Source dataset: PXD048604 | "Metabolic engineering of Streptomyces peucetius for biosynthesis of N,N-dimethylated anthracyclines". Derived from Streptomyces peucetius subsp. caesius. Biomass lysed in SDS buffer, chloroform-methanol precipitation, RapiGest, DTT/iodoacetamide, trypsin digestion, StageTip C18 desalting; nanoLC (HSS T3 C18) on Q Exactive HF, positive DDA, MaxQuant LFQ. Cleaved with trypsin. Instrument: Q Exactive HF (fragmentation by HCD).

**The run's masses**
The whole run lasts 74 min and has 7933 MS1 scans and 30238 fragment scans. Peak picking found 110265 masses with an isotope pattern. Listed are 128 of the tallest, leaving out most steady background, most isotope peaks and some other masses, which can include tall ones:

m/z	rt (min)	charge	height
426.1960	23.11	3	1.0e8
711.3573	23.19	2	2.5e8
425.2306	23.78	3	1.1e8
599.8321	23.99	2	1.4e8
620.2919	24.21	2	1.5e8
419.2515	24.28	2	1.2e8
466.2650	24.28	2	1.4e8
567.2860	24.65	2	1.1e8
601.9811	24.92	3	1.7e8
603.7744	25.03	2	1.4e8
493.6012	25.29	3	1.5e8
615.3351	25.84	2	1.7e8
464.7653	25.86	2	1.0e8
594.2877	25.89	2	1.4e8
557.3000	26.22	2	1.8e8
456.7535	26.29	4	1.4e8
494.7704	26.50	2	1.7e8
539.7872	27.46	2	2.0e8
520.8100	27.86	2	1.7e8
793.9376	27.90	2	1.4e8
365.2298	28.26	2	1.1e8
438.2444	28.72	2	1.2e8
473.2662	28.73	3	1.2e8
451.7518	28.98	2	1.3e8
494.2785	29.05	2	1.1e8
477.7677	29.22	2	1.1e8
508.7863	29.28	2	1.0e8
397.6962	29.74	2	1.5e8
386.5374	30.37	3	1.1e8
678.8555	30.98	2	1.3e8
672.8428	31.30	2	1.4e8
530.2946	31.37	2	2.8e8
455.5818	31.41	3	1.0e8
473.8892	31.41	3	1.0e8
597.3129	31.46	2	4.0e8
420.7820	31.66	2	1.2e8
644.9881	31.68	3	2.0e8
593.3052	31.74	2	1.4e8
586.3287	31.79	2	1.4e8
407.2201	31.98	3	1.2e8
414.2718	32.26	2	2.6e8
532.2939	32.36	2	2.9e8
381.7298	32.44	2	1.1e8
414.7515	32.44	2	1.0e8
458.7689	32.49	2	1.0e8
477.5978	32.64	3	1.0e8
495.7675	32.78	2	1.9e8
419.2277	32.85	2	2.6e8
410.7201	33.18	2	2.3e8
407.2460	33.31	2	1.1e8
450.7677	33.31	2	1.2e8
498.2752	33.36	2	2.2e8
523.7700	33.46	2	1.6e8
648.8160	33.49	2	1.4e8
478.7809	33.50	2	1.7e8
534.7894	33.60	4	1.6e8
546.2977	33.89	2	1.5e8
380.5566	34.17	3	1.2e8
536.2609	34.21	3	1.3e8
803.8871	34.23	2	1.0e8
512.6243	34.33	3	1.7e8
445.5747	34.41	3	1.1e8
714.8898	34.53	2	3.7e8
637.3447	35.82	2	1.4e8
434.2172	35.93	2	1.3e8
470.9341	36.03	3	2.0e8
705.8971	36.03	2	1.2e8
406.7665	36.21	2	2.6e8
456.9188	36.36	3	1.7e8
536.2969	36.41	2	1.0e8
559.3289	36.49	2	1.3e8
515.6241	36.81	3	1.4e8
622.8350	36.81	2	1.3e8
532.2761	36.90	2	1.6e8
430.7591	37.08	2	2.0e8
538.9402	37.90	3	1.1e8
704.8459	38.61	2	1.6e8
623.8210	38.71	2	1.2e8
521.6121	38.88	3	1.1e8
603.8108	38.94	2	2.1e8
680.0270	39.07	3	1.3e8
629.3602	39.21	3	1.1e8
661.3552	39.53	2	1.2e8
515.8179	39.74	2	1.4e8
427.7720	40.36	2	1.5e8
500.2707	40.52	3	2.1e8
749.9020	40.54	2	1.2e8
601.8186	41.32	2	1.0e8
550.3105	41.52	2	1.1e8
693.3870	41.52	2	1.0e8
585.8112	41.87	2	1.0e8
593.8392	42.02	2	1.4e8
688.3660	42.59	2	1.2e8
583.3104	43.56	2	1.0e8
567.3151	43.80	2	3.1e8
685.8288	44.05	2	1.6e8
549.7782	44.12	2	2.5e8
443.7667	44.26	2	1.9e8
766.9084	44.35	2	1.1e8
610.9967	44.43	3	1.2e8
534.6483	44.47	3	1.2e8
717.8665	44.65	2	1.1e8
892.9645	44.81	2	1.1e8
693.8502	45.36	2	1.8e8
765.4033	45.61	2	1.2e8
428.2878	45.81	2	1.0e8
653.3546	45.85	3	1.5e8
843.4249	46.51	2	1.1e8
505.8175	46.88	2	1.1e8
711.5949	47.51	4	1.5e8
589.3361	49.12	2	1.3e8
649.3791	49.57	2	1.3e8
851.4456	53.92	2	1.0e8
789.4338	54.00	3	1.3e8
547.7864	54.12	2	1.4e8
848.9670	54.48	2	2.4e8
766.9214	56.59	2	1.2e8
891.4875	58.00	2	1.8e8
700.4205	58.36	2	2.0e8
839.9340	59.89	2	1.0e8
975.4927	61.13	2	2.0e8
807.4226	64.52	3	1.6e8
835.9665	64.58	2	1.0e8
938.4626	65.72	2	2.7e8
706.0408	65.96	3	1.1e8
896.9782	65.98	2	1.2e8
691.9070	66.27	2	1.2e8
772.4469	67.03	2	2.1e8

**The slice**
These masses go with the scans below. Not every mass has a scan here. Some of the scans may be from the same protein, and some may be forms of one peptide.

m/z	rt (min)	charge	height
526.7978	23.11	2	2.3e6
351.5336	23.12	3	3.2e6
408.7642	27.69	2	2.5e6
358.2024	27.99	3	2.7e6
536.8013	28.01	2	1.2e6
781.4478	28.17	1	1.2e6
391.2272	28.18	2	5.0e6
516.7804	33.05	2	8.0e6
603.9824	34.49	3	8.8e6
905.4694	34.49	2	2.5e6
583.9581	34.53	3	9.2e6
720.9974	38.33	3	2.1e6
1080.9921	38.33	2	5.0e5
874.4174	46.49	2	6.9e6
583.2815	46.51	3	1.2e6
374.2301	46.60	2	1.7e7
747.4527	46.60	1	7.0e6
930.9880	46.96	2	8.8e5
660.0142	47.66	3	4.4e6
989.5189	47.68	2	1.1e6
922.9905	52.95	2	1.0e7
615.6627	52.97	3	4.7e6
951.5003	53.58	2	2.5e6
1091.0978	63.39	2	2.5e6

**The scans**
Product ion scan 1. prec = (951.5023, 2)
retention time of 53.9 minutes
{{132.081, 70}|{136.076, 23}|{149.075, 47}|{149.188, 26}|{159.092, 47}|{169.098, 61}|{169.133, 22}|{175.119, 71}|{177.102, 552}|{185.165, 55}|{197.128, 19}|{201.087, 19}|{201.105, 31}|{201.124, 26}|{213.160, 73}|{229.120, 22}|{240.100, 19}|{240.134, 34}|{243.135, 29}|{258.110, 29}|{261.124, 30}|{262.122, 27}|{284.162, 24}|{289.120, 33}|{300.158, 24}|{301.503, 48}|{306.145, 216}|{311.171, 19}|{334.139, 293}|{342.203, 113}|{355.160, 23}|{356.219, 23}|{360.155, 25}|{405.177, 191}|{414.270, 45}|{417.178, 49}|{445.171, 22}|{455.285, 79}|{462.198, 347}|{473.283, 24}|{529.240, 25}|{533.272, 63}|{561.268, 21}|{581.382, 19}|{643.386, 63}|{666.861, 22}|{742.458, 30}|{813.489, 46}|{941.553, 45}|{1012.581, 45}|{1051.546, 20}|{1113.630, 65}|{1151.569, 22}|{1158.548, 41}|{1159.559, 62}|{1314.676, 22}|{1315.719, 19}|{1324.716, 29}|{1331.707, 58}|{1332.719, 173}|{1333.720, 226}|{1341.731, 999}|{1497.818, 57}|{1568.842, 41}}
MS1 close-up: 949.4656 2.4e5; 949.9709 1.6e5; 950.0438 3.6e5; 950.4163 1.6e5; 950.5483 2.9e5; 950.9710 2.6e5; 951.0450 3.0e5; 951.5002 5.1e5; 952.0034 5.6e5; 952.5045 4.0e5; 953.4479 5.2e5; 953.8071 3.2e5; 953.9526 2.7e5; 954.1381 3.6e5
What it could be:
1. [Carbamidomethyl]-FEAGVPMTAQAVGLGAAVR	fair, 70%
Peak identities: 169.133 -> int. VP-CO; 175.119 -> y1; 177.102 -> a1; 197.128 -> int. VP; 201.087 -> int. EA; 240.100 -> int. EAG-H2O; 258.110 -> int. EAG; 306.145 -> a2; 334.139 -> b2; 405.177 -> b3; 462.198 -> b4; 473.283 -> y5; 529.240 -> int. PMTAQ; 533.272 -> a5; 561.268 -> b5; 643.386 -> y7; 742.458 -> y8; 813.489 -> y9; 941.553 -> y10; 1012.581 -> y11; 1113.630 -> y12; 1341.731 -> y14; 1497.818 -> y16; 1568.842 -> y17

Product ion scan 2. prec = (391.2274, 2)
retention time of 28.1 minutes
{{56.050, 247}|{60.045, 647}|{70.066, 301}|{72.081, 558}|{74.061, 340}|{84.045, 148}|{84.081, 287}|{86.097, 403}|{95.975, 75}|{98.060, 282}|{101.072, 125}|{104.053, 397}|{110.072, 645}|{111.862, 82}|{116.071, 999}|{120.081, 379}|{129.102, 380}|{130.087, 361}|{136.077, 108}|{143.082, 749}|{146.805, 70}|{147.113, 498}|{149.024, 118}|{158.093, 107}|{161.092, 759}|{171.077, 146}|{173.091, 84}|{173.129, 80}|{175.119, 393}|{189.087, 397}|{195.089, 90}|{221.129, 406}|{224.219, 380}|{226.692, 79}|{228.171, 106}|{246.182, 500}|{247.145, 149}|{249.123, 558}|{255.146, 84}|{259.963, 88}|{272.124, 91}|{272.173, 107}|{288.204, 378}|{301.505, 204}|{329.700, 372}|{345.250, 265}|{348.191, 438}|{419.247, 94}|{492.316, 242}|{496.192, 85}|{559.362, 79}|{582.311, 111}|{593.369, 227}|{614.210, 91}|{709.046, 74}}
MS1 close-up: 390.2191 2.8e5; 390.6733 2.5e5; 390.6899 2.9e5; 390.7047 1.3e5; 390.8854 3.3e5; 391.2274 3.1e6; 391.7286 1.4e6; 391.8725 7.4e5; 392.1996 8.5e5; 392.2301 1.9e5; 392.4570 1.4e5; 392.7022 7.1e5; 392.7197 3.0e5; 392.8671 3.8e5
What it could be:
1. STTFVVK	firm, 99%
Peak identities: 60.045 -> a1; 72.081 -> Imm-V; 74.061 -> Imm-T; 84.081 -> Imm-K-NH3; 120.081 -> Imm-F; 129.102 -> y1-H2O; 130.087 -> y1-NH3; 147.113 -> y1; 161.092 -> a2; 171.077 -> b2-H2O; 189.087 -> b2; 228.171 -> y2-H2O; 246.182 -> y2; 272.124 -> b3-H2O; 345.250 -> y3; 348.191 -> int. TFV; 492.316 -> y4; 593.369 -> y5

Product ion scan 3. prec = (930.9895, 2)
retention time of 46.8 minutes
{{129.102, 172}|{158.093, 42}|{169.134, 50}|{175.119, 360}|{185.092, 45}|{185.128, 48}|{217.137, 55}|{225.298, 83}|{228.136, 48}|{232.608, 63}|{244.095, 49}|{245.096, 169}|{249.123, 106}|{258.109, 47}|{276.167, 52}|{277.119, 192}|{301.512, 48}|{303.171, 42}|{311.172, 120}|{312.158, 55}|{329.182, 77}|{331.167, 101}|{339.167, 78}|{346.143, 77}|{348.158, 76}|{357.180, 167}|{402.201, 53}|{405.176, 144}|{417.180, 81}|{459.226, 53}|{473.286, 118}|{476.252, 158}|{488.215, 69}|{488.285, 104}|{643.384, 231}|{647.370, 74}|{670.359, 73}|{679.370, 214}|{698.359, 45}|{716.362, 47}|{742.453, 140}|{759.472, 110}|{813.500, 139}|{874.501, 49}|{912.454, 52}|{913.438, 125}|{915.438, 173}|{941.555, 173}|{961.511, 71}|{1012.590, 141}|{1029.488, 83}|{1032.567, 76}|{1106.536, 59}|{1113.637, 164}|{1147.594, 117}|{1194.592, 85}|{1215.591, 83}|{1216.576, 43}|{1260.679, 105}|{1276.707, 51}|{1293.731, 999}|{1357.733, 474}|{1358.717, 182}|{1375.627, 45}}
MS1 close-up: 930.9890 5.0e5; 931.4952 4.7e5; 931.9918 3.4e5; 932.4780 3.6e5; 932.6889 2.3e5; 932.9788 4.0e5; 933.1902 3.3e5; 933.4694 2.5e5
What it could be:
1. FEAGVPM[Oxidation]TAQAVGLGAAVR	firm, 99%
Peak identities: 158.093 -> y1-NH3; 175.119 -> y1; 228.136 -> int. AGV; 249.123 -> a2; 258.109 -> int. EAG; 277.119 -> b2; 346.143 -> int. PM[Oxidation]T; 348.158 -> b3; 357.180 -> int. EAGV; 405.176 -> b4; 417.180 -> int. PM[Oxidation]TA; 473.286 -> y5; 643.384 -> y7; 647.370 -> y14-CH4SO++; 670.359 -> y14-H2O++; 679.370 -> y14++; 742.453 -> y8; 813.500 -> y9; 941.555 -> y10; 1012.590 -> y11; 1113.637 -> y12; 1260.679 -> y13; 1293.731 -> y14-CH4SO; 1357.733 -> y14

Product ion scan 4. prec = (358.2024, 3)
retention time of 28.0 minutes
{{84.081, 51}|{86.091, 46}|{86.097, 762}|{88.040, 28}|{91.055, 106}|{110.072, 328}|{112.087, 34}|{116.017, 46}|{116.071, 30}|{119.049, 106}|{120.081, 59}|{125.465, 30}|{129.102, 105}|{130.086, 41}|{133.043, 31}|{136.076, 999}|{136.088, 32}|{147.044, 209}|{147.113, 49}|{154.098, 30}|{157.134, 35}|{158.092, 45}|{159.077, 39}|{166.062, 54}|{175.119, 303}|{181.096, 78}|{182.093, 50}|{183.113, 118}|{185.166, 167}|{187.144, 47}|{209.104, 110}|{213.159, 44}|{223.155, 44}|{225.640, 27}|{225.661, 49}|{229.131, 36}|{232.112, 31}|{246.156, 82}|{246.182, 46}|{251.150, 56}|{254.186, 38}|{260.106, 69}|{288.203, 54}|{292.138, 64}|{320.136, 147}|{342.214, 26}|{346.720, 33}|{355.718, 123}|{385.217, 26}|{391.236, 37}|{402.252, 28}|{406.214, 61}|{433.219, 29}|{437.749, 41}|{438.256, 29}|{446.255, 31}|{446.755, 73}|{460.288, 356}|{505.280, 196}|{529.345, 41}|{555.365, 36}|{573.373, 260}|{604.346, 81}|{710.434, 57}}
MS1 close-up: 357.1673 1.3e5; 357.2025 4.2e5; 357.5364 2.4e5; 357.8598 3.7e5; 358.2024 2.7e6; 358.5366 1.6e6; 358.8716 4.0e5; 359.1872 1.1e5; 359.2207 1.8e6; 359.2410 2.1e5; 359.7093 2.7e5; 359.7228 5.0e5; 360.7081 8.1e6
What it could be:
1. YQAHLTIAR	firm, 99%
Peak identities: 86.097 -> Imm-L/I; 110.072 -> Imm-H; 112.087 -> Imm-R-NH3; 136.076 -> Imm-Y; 158.092 -> y1-NH3; 175.119 -> y1; 209.104 -> int. AH; 223.155 -> int. HL-CO; 229.131 -> y2-NH3; 246.156 -> y2; 251.150 -> int. HL; 342.214 -> y3-NH3; 355.718 -> y6++; 391.236 -> y7++; 446.755 -> y8-NH3++; 460.288 -> y4; 555.365 -> y5-H2O; 573.373 -> y5; 710.434 -> y6

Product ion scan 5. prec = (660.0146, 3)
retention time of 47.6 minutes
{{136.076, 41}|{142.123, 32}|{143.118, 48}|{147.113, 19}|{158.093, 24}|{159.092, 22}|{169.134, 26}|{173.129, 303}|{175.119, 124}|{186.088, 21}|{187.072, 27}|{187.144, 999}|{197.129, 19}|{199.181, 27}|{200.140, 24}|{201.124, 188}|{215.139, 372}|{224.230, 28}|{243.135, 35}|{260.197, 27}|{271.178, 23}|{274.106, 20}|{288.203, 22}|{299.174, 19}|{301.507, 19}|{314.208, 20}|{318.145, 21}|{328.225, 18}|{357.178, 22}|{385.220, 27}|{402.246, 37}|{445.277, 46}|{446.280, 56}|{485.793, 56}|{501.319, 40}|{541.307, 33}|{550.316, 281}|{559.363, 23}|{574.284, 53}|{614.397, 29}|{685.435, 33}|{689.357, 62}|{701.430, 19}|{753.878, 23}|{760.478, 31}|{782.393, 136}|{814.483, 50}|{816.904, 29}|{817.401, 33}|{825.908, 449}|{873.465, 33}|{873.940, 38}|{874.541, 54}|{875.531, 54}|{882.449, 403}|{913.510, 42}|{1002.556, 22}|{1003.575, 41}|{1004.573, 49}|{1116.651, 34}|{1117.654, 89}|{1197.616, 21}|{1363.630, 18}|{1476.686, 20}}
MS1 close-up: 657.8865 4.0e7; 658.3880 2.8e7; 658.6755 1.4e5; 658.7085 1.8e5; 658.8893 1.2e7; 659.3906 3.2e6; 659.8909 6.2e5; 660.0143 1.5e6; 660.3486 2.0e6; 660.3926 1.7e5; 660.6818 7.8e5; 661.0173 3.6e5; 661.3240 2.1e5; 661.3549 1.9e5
What it could be:
1. TLLSGEYDEREALVNIR	firm, 99%
Peak identities: 136.076 -> Imm-Y; 158.093 -> y1-NH3; 173.129 -> int. LS-CO; 175.119 -> y1; 187.072 -> int. GE; 187.144 -> a2; 197.129 -> b2-H2O; 201.124 -> int. LS; 215.139 -> b2; 271.178 -> y2-NH3; 274.106 -> int. SGE; 288.203 -> y2; 314.208 -> int. LLS; 328.225 -> b3; 385.220 -> y3-NH3; 402.246 -> y3; 485.793 -> y8++; 501.319 -> y4; 541.307 -> y9-H2O++; 550.316 -> y9++; 614.397 -> y5; 685.435 -> y6; 689.357 -> y11++; 753.878 -> y12++; 782.393 -> y13++; 814.483 -> y7; 816.904 -> y14-H2O++; 817.401 -> y14-NH3++; 825.908 -> y14++; 873.940 -> y15-NH3++; 882.449 -> y15++; 1197.616 -> y10-NH3

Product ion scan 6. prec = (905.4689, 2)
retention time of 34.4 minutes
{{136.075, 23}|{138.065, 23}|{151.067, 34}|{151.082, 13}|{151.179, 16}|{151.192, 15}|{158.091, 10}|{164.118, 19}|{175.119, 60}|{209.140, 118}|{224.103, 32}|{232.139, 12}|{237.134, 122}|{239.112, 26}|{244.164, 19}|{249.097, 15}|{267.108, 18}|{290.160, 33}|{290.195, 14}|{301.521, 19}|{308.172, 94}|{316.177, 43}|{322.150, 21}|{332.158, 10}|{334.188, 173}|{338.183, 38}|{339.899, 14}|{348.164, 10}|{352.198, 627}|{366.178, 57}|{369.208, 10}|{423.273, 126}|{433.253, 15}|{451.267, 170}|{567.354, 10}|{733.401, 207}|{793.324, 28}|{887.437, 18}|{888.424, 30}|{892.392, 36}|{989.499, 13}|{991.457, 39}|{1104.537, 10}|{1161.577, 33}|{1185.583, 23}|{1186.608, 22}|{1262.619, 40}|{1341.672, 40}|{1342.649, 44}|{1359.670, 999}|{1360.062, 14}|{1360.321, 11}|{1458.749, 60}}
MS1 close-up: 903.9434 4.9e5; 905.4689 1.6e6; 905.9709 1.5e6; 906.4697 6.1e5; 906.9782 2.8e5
What it could be:
1. ITHVPTGIVVSC[Carbamidomethyl]QNER	tentative, 50%
2. LTHVPTGIVVSC[Carbamidomethyl]QNER	tentative, 50%
Peak identities, taking the likeliest candidate: 158.091 -> y1-NH3; 175.119 -> y1; 209.140 -> int. HV-CO; 237.134 -> int. HV; 239.112 -> int. TH; 334.188 -> b3-H2O; 338.183 -> int. THV; 352.198 -> b3; 423.273 -> a4; 433.253 -> b4-H2O; 451.267 -> b4; 567.354 -> int. PTGIVV; 793.324 -> y6; 892.392 -> y7; 991.457 -> y8; 1104.537 -> y9; 1161.577 -> y10; 1262.619 -> y11; 1341.672 -> y12-H2O; 1342.649 -> y12-NH3; 1359.670 -> y12; 1458.749 -> y13

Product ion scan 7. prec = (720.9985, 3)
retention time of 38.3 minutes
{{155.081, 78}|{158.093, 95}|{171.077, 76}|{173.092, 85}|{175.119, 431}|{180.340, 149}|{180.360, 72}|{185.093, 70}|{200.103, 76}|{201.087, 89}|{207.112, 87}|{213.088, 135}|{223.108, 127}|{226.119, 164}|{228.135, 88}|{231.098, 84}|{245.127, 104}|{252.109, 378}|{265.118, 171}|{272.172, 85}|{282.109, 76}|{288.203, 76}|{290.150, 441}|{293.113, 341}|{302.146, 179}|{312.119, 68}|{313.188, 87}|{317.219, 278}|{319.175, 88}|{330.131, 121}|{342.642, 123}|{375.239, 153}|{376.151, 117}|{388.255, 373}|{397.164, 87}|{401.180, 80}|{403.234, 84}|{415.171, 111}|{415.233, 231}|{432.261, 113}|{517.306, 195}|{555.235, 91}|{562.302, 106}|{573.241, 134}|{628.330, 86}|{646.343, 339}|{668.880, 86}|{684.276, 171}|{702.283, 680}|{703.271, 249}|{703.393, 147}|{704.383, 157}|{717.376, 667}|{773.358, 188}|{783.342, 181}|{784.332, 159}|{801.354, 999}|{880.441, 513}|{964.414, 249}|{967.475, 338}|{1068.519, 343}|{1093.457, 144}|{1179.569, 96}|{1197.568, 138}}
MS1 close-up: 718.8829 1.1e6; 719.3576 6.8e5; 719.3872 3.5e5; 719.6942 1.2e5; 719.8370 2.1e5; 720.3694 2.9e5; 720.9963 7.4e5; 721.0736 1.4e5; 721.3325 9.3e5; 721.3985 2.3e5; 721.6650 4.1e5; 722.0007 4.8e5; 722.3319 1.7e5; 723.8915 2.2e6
What it could be:
1. HNYGTEVYETSYAEEAGIK	firm, 99%
Peak identities: 173.092 -> int. AE-CO; 201.087 -> int. AE; 213.088 -> int. TE-H2O; 231.098 -> int. TE; 252.109 -> b2; 265.118 -> int. YE-CO; 293.113 -> int. YE; 312.119 -> int. AEE-H2O; 317.219 -> y3; 330.131 -> int. AEE; 342.642 -> b6-H2O++; 388.255 -> y4; 397.164 -> b3-H2O; 401.180 -> b7++; 415.171 -> b3; 555.235 -> b5-H2O; 573.241 -> b5; 628.330 -> y6-H2O; 646.343 -> y6; 684.276 -> b6-H2O; 702.283 -> b6; 717.376 -> y7; 773.358 -> a7; 783.342 -> b7-H2O; 784.332 -> b7-NH3; 801.354 -> b7; 880.441 -> y8; 964.414 -> b8; 967.475 -> y9; 1068.519 -> y10; 1093.457 -> b9; 1179.569 -> y11-H2O; 1197.568 -> y11

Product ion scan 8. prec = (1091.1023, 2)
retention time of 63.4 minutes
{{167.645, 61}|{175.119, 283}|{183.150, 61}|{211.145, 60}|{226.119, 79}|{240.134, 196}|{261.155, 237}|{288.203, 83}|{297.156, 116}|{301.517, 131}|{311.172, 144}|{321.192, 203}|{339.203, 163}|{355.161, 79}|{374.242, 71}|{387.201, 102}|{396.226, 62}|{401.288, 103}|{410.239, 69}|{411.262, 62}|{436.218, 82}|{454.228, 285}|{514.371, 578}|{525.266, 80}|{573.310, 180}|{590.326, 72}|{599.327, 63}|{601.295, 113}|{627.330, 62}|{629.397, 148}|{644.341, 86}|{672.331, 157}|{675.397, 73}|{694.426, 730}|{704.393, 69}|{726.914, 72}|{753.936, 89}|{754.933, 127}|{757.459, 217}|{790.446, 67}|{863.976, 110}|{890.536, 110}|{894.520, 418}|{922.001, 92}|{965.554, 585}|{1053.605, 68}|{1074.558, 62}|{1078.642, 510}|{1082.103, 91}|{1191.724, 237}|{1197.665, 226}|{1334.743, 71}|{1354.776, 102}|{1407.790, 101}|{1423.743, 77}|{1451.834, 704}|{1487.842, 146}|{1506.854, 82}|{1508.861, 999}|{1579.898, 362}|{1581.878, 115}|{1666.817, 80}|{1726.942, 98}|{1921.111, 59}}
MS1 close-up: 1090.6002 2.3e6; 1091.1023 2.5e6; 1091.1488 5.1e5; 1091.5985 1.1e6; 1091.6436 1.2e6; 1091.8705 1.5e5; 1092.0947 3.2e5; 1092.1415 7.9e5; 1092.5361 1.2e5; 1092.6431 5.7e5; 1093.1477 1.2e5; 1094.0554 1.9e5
What it could be: unidentified
Several fragments fit a peptide of similar m/z: RPVIIDPVYGSPLVTSLINK (2+, m/z 1091.14): 261.155 -> y2; 374.242 -> y3; 694.426 -> b6; 1053.605 -> b9; 1197.665 -> b11; 1407.790 -> b13; 1487.842 -> y14; 1921.111 -> b18

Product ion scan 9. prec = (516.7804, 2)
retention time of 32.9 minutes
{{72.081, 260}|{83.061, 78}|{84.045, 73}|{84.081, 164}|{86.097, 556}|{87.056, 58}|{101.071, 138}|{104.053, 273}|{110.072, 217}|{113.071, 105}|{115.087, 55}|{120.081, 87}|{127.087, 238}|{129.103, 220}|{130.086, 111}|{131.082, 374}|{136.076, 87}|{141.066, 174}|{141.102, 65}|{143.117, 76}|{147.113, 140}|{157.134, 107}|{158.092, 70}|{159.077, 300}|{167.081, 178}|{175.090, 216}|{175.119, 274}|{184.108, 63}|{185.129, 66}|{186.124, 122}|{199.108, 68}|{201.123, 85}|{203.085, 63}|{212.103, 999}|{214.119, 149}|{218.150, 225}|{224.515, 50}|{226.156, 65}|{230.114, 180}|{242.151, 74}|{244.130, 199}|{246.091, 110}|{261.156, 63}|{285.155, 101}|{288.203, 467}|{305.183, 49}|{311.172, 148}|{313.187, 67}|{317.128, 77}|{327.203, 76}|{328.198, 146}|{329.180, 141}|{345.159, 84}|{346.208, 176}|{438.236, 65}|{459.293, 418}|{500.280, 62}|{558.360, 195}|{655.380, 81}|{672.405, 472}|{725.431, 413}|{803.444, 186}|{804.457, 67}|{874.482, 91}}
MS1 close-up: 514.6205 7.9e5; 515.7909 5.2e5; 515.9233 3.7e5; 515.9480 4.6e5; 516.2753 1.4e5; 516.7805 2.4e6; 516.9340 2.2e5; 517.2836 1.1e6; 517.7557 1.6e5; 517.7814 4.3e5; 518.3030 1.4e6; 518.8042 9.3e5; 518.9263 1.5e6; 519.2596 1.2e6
What it could be:
1. ASAMNVLQAK	firm, 99%
Peak identities: 72.081 -> Imm-V; 84.045 -> Imm-Q-NH3; 84.081 -> Imm-K-NH3; 86.097 -> Imm-L/I; 87.056 -> Imm-N; 101.071 -> Imm-Q; 104.053 -> Imm-M; 129.103 -> y1-H2O; 130.086 -> y1-NH3; 131.082 -> a2; 141.066 -> b2-H2O; 147.113 -> y1; 159.077 -> b2; 175.090 -> int. AM-CO; 186.124 -> int. NV-CO; 201.123 -> y2-NH3; 203.085 -> int. AM; 212.103 -> b3-H2O; 214.119 -> int. NV; 218.150 -> y2; 230.114 -> b3; 242.151 -> int. LQ; 246.091 -> int. MN; 313.187 -> int. LQA; 317.128 -> int. AMN; 327.203 -> int. NVL; 328.198 -> y3-H2O; 329.180 -> y3-NH3; 345.159 -> int. MNV; 346.208 -> y3; 459.293 -> y4; 558.360 -> y5; 655.380 -> y6-NH3; 672.405 -> y6; 803.444 -> y7; 874.482 -> y8

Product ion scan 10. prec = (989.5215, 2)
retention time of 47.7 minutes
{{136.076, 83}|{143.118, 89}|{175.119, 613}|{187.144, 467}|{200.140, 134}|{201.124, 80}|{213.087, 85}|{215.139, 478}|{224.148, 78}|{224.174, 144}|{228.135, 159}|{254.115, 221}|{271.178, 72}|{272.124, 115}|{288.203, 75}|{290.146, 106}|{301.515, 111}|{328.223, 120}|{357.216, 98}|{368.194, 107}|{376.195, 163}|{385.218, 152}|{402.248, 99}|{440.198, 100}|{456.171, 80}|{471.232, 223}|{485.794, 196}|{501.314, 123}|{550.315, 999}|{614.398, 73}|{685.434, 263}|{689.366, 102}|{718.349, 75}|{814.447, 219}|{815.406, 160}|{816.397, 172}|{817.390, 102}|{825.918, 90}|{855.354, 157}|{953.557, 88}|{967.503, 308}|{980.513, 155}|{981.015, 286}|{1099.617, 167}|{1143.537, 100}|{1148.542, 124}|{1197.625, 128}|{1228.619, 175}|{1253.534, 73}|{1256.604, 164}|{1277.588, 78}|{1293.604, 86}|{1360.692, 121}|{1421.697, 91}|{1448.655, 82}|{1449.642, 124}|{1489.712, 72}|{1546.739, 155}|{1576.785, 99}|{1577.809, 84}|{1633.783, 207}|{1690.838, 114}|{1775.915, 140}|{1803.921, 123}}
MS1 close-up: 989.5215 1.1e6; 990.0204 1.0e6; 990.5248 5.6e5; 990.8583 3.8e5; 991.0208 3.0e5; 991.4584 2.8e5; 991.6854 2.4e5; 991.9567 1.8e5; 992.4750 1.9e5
Same neutral mass as scan 5, at another charge and at about the same time. Shared peaks include that scan's y3, y4, y5, y6, y8++, y9++, y11++ and y14++.
What it could be:
1. TLLSGEYDEREALVNIR	firm, 99%
Peak identities: 136.076 -> Imm-Y; 175.119 -> y1; 187.144 -> a2; 200.140 -> int. NI-CO; 201.124 -> int. LS; 215.139 -> b2; 228.135 -> int. NI; 271.178 -> y2-NH3; 288.203 -> y2; 328.223 -> b3; 385.218 -> y3-NH3; 402.248 -> y3; 485.794 -> y8++; 501.314 -> y4; 550.315 -> y9++; 614.398 -> y5; 685.434 -> y6; 689.366 -> y11++; 817.390 -> y14-NH3++; 825.918 -> y14++; 953.557 -> y8-NH3; 980.513 -> parent-H2O++; 981.015 -> parent-NH3++; 1099.617 -> y9; 1197.625 -> y10-NH3; 1293.604 -> b11; 1360.692 -> y11-NH3; 1489.712 -> y12-NH3; 1546.739 -> y13-NH3; 1576.785 -> b14; 1633.783 -> y14-NH3; 1690.838 -> b15; 1775.915 -> a16; 1803.921 -> b16

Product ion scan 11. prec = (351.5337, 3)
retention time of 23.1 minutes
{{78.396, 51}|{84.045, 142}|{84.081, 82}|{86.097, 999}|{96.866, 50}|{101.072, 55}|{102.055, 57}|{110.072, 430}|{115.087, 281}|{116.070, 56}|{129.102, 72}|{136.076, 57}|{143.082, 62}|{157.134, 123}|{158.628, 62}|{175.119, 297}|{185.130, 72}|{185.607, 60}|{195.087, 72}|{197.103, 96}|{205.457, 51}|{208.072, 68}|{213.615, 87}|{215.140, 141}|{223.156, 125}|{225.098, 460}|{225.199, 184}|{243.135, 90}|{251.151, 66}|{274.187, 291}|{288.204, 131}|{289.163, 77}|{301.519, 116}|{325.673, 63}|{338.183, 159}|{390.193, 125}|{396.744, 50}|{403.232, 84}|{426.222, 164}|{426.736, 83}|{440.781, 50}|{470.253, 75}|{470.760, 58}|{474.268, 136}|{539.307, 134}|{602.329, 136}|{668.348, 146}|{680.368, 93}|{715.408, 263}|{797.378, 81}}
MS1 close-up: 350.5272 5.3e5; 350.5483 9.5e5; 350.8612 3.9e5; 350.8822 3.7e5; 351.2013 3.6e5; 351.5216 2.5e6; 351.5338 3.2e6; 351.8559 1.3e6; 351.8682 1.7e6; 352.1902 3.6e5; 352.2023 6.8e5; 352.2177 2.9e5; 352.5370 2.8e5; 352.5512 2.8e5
What it could be:
1. LSHLQAEVR	firm, 99%
Peak identities: 84.045 -> Imm-E-H2O; 86.097 -> Imm-L/I; 101.072 -> Imm-Q; 102.055 -> Imm-E; 110.072 -> Imm-H; 175.119 -> y1; 197.103 -> int. SH-CO; 223.156 -> int. HL-CO; 225.098 -> int. SH; 251.151 -> int. HL; 274.187 -> y2; 338.183 -> b3; 403.232 -> y3; 426.736 -> y7++; 470.253 -> y8++; 474.268 -> y4; 602.329 -> y5; 715.408 -> y6

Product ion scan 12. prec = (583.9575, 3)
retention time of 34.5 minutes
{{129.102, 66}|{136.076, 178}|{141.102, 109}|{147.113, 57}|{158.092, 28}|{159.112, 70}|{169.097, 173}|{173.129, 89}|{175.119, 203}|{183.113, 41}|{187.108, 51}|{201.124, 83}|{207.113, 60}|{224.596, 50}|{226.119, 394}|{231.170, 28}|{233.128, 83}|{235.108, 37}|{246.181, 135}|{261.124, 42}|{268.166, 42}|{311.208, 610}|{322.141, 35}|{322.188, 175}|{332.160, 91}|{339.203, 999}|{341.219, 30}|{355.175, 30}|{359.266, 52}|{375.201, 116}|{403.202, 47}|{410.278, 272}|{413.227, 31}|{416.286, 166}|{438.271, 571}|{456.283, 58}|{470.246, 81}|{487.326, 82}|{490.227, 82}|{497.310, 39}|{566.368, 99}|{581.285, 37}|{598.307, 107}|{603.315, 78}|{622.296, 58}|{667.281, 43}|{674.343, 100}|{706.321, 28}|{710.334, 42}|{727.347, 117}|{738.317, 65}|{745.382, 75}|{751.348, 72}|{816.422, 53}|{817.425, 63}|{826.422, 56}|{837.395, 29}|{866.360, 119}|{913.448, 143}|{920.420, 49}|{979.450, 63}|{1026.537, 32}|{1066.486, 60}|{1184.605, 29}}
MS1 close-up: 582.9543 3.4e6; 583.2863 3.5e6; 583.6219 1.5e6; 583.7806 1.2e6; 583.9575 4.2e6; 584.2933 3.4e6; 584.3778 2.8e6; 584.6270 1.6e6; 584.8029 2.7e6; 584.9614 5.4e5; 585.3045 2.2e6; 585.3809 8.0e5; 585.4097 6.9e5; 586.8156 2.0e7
What it could be:
1. APYAYGTLSVEQGTHR	firm, 99%
Peak identities: 136.076 -> Imm-Y; 141.102 -> a2; 158.092 -> y1-NH3; 169.097 -> b2; 175.119 -> y1; 207.113 -> y3++; 322.141 -> int. YGT; 332.160 -> b3; 355.175 -> y6-H2O++; 375.201 -> a4; 403.202 -> b4; 413.227 -> y3; 470.246 -> y4; 581.285 -> y5-NH3; 598.307 -> y5; 674.343 -> y12++; 706.321 -> b7-H2O; 710.334 -> y6-NH3; 727.347 -> y6; 826.422 -> y7; 913.448 -> y8; 1026.537 -> y9; 1184.605 -> y11

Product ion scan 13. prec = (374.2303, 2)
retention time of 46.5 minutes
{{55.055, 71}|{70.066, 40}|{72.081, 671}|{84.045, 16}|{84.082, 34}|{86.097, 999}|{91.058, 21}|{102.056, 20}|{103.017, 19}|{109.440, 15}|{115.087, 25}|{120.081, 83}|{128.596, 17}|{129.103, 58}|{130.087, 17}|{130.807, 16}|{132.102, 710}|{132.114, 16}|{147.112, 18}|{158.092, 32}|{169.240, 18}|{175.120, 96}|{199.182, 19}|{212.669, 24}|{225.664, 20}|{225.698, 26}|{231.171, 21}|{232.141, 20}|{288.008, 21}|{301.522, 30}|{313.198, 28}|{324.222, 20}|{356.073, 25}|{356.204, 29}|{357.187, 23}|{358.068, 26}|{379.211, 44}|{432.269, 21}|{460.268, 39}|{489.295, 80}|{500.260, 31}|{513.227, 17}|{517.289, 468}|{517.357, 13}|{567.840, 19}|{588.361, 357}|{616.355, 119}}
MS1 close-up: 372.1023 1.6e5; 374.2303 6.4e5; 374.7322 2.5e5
What it could be:
1. RVGFGVL	good, 90%
Peak identities: 72.081 -> Imm-V; 86.097 -> Imm-L/I; 120.081 -> Imm-F; 132.102 -> y1; 231.171 -> y2; 313.198 -> b3; 432.269 -> a4; 460.268 -> b4; 489.295 -> a5; 500.260 -> b5-NH3; 517.289 -> b5; 588.361 -> a6; 616.355 -> b6

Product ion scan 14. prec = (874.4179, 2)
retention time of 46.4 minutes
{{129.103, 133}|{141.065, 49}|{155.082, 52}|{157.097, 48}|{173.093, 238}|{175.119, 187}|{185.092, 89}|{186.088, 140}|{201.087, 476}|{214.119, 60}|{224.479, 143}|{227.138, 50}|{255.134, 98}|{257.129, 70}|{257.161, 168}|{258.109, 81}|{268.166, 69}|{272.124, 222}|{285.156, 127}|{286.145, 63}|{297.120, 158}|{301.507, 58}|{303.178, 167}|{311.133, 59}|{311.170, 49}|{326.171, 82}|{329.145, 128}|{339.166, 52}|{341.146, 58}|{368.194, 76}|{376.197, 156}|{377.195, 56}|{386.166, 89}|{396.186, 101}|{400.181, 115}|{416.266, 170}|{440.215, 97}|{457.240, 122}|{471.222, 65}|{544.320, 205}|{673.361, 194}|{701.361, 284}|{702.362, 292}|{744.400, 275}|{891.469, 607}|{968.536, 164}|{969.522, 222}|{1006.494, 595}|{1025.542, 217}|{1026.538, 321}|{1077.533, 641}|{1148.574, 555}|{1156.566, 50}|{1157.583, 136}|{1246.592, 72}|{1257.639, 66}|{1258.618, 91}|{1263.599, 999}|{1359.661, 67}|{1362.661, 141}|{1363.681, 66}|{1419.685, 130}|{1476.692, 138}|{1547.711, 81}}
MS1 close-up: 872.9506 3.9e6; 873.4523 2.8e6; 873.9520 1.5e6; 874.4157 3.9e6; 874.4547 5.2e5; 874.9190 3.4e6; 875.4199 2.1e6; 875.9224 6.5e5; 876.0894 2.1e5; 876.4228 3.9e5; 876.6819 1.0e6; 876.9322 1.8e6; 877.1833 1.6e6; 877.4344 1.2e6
What it could be:
1. AEAGGVDAADFAEQLQR	firm, 99%
Peak identities: 129.103 -> int. GV-CO; 157.097 -> int. GV; 173.093 -> a2; 175.119 -> y1; 186.088 -> int. AGG; 201.087 -> b2; 214.119 -> int. GGV; 258.109 -> int. EQ; 272.124 -> b3; 285.156 -> int. AGGV; 303.178 -> y2; 311.133 -> b4-H2O; 329.145 -> b4; 386.166 -> b5; 416.266 -> y3; 544.320 -> y4; 673.361 -> y5; 744.400 -> y6; 891.469 -> y7; 1006.494 -> y8; 1077.533 -> y9; 1148.574 -> y10; 1263.599 -> y11; 1362.661 -> y12; 1419.685 -> y13; 1476.692 -> y14

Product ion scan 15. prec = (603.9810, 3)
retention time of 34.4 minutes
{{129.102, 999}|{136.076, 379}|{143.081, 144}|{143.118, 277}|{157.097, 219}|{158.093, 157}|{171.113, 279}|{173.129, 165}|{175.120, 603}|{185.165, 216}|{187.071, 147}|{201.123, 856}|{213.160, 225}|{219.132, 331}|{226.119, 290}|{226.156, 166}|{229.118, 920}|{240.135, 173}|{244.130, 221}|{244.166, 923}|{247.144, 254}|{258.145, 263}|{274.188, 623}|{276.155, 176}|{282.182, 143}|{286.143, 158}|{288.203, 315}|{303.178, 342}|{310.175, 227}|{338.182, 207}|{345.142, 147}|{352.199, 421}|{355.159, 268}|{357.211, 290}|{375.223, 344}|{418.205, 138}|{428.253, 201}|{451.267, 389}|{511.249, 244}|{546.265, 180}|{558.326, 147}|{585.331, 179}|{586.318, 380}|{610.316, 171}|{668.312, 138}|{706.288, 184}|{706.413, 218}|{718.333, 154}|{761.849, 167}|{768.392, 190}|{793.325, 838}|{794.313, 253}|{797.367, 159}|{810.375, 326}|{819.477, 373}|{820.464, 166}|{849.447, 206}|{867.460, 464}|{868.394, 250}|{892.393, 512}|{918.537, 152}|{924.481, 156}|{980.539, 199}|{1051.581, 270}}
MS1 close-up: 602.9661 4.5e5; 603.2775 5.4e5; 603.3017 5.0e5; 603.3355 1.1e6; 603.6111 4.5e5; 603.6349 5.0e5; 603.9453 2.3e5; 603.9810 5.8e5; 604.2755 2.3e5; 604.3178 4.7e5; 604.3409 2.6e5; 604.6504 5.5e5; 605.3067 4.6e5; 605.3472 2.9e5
What it could be:
1. ITHVPTGIVVSC[Carbamidomethyl]QNER	tentative, 50%
2. LTHVPTGIVVSC[Carbamidomethyl]QNER	tentative, 50%
Peak identities, taking the likeliest candidate: 158.093 -> y1-NH3; 175.120 -> y1; 338.182 -> int. THV; 345.142 -> y5-NH3++; 352.199 -> b3; 418.205 -> y3; 451.267 -> b4; 546.265 -> y4; 706.288 -> y5; 793.325 -> y6; 819.477 -> b8; 892.393 -> y7; 918.537 -> b9

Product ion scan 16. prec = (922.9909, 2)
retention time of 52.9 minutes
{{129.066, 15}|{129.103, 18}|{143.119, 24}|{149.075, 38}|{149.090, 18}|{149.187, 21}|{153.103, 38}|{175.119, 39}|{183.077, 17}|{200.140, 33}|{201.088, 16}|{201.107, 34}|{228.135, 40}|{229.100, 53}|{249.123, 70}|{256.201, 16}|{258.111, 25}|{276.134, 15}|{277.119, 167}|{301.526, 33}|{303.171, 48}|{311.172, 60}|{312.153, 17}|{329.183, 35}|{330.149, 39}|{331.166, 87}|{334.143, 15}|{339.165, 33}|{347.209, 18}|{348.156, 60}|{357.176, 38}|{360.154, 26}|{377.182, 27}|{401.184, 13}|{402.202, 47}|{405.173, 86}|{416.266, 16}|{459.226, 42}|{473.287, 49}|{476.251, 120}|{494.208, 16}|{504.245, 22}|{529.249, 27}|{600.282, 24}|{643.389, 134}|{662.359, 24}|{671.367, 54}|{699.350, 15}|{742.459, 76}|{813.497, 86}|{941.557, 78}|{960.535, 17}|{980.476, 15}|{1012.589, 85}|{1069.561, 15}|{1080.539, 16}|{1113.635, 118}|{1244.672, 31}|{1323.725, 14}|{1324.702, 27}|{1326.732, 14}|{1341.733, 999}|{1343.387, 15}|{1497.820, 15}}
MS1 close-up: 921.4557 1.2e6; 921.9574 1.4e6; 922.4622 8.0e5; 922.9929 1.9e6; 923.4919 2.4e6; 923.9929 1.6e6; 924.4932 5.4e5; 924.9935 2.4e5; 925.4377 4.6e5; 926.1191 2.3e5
Compared with scan 3, the neutral mass is about 16.00 Da lighter. Shared peaks include that scan's y1, y5, y7, y8, y9, y10, y11 and y12. Shifted by that mass, divided by the ion's charge: that scan's y13 to 1244.672, y14 to 1341.733, y14++ to 671.367.
What it could be:
1. FEAGVPMTAQAVGLGAAVR	firm, 99%
Peak identities: 129.066 -> int. AG; 175.119 -> y1; 183.077 -> int. EA-H2O; 201.088 -> int. EA; 201.107 -> int. PM-CO; 228.135 -> int. AGV; 229.100 -> int. PM; 249.123 -> a2; 258.111 -> int. EAG; 277.119 -> b2; 330.149 -> b3-H2O; 348.156 -> b3; 357.176 -> int. EAGV; 377.182 -> a4; 401.184 -> int. PMTA; 405.173 -> b4; 416.266 -> y4; 473.287 -> y5; 476.251 -> a5; 504.245 -> b5; 600.282 -> int. PMTAQA; 643.389 -> y7; 662.359 -> y14-H2O++; 671.367 -> y14++; 742.459 -> y8; 813.497 -> y9; 941.557 -> y10; 1012.589 -> y11; 1113.635 -> y12; 1244.672 -> y13; 1323.725 -> y14-H2O; 1324.702 -> y14-NH3; 1341.733 -> y14; 1497.820 -> y16

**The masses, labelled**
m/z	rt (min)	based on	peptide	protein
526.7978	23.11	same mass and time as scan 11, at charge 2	LSHLQAEVR	prfB
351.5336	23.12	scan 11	LSHLQAEVR	prfB
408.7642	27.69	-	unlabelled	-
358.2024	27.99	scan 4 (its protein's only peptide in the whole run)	YQAHLTIAR	thpR (rests on one peptide)
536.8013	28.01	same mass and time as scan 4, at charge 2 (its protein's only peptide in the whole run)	YQAHLTIAR	thpR (rests on one peptide)
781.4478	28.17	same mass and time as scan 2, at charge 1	STTFVVK	prfB
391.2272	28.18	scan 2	STTFVVK	prfB
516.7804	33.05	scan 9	ASAMNVLQAK	prfB
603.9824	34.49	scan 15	ITHVPTGIVVSC[Carbamidomethyl]QNER (I or L uncertain)	prfB
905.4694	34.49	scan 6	ITHVPTGIVVSC[Carbamidomethyl]QNER (I or L uncertain)	prfB
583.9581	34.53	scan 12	APYAYGTLSVEQGTHR	prfB
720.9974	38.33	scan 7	HNYGTEVYETSYAEEAGIK	prfB
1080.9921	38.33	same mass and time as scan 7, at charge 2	HNYGTEVYETSYAEEAGIK	prfB
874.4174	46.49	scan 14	AEAGGVDAADFAEQLQR	prfB
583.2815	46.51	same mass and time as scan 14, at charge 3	AEAGGVDAADFAEQLQR	prfB
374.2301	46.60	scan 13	RVGFGVL	-
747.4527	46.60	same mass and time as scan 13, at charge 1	RVGFGVL	-
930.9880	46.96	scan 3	FEAGVPM[Oxidation]TAQAVGLGAAVR	-
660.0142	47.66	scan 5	TLLSGEYDEREALVNIR	prfB
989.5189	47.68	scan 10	TLLSGEYDEREALVNIR	prfB
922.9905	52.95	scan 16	FEAGVPMTAQAVGLGAAVR	-
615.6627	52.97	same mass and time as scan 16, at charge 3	FEAGVPMTAQAVGLGAAVR	-
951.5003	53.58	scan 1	[Carbamidomethyl]-FEAGVPMTAQAVGLGAAVR (uncertain)	-
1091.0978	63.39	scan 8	unlabelled	-

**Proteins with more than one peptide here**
- Scans 2, 5, 6, 7, 9, 10, 11, 12, 14 and 15: 8 peptides of Peptide chain release factor 2 (prfB, A0ABY6I5Y6). These scans cover residues 59-67, 116-149, 158-199, 262-277 and 284-293 of its 368 residues.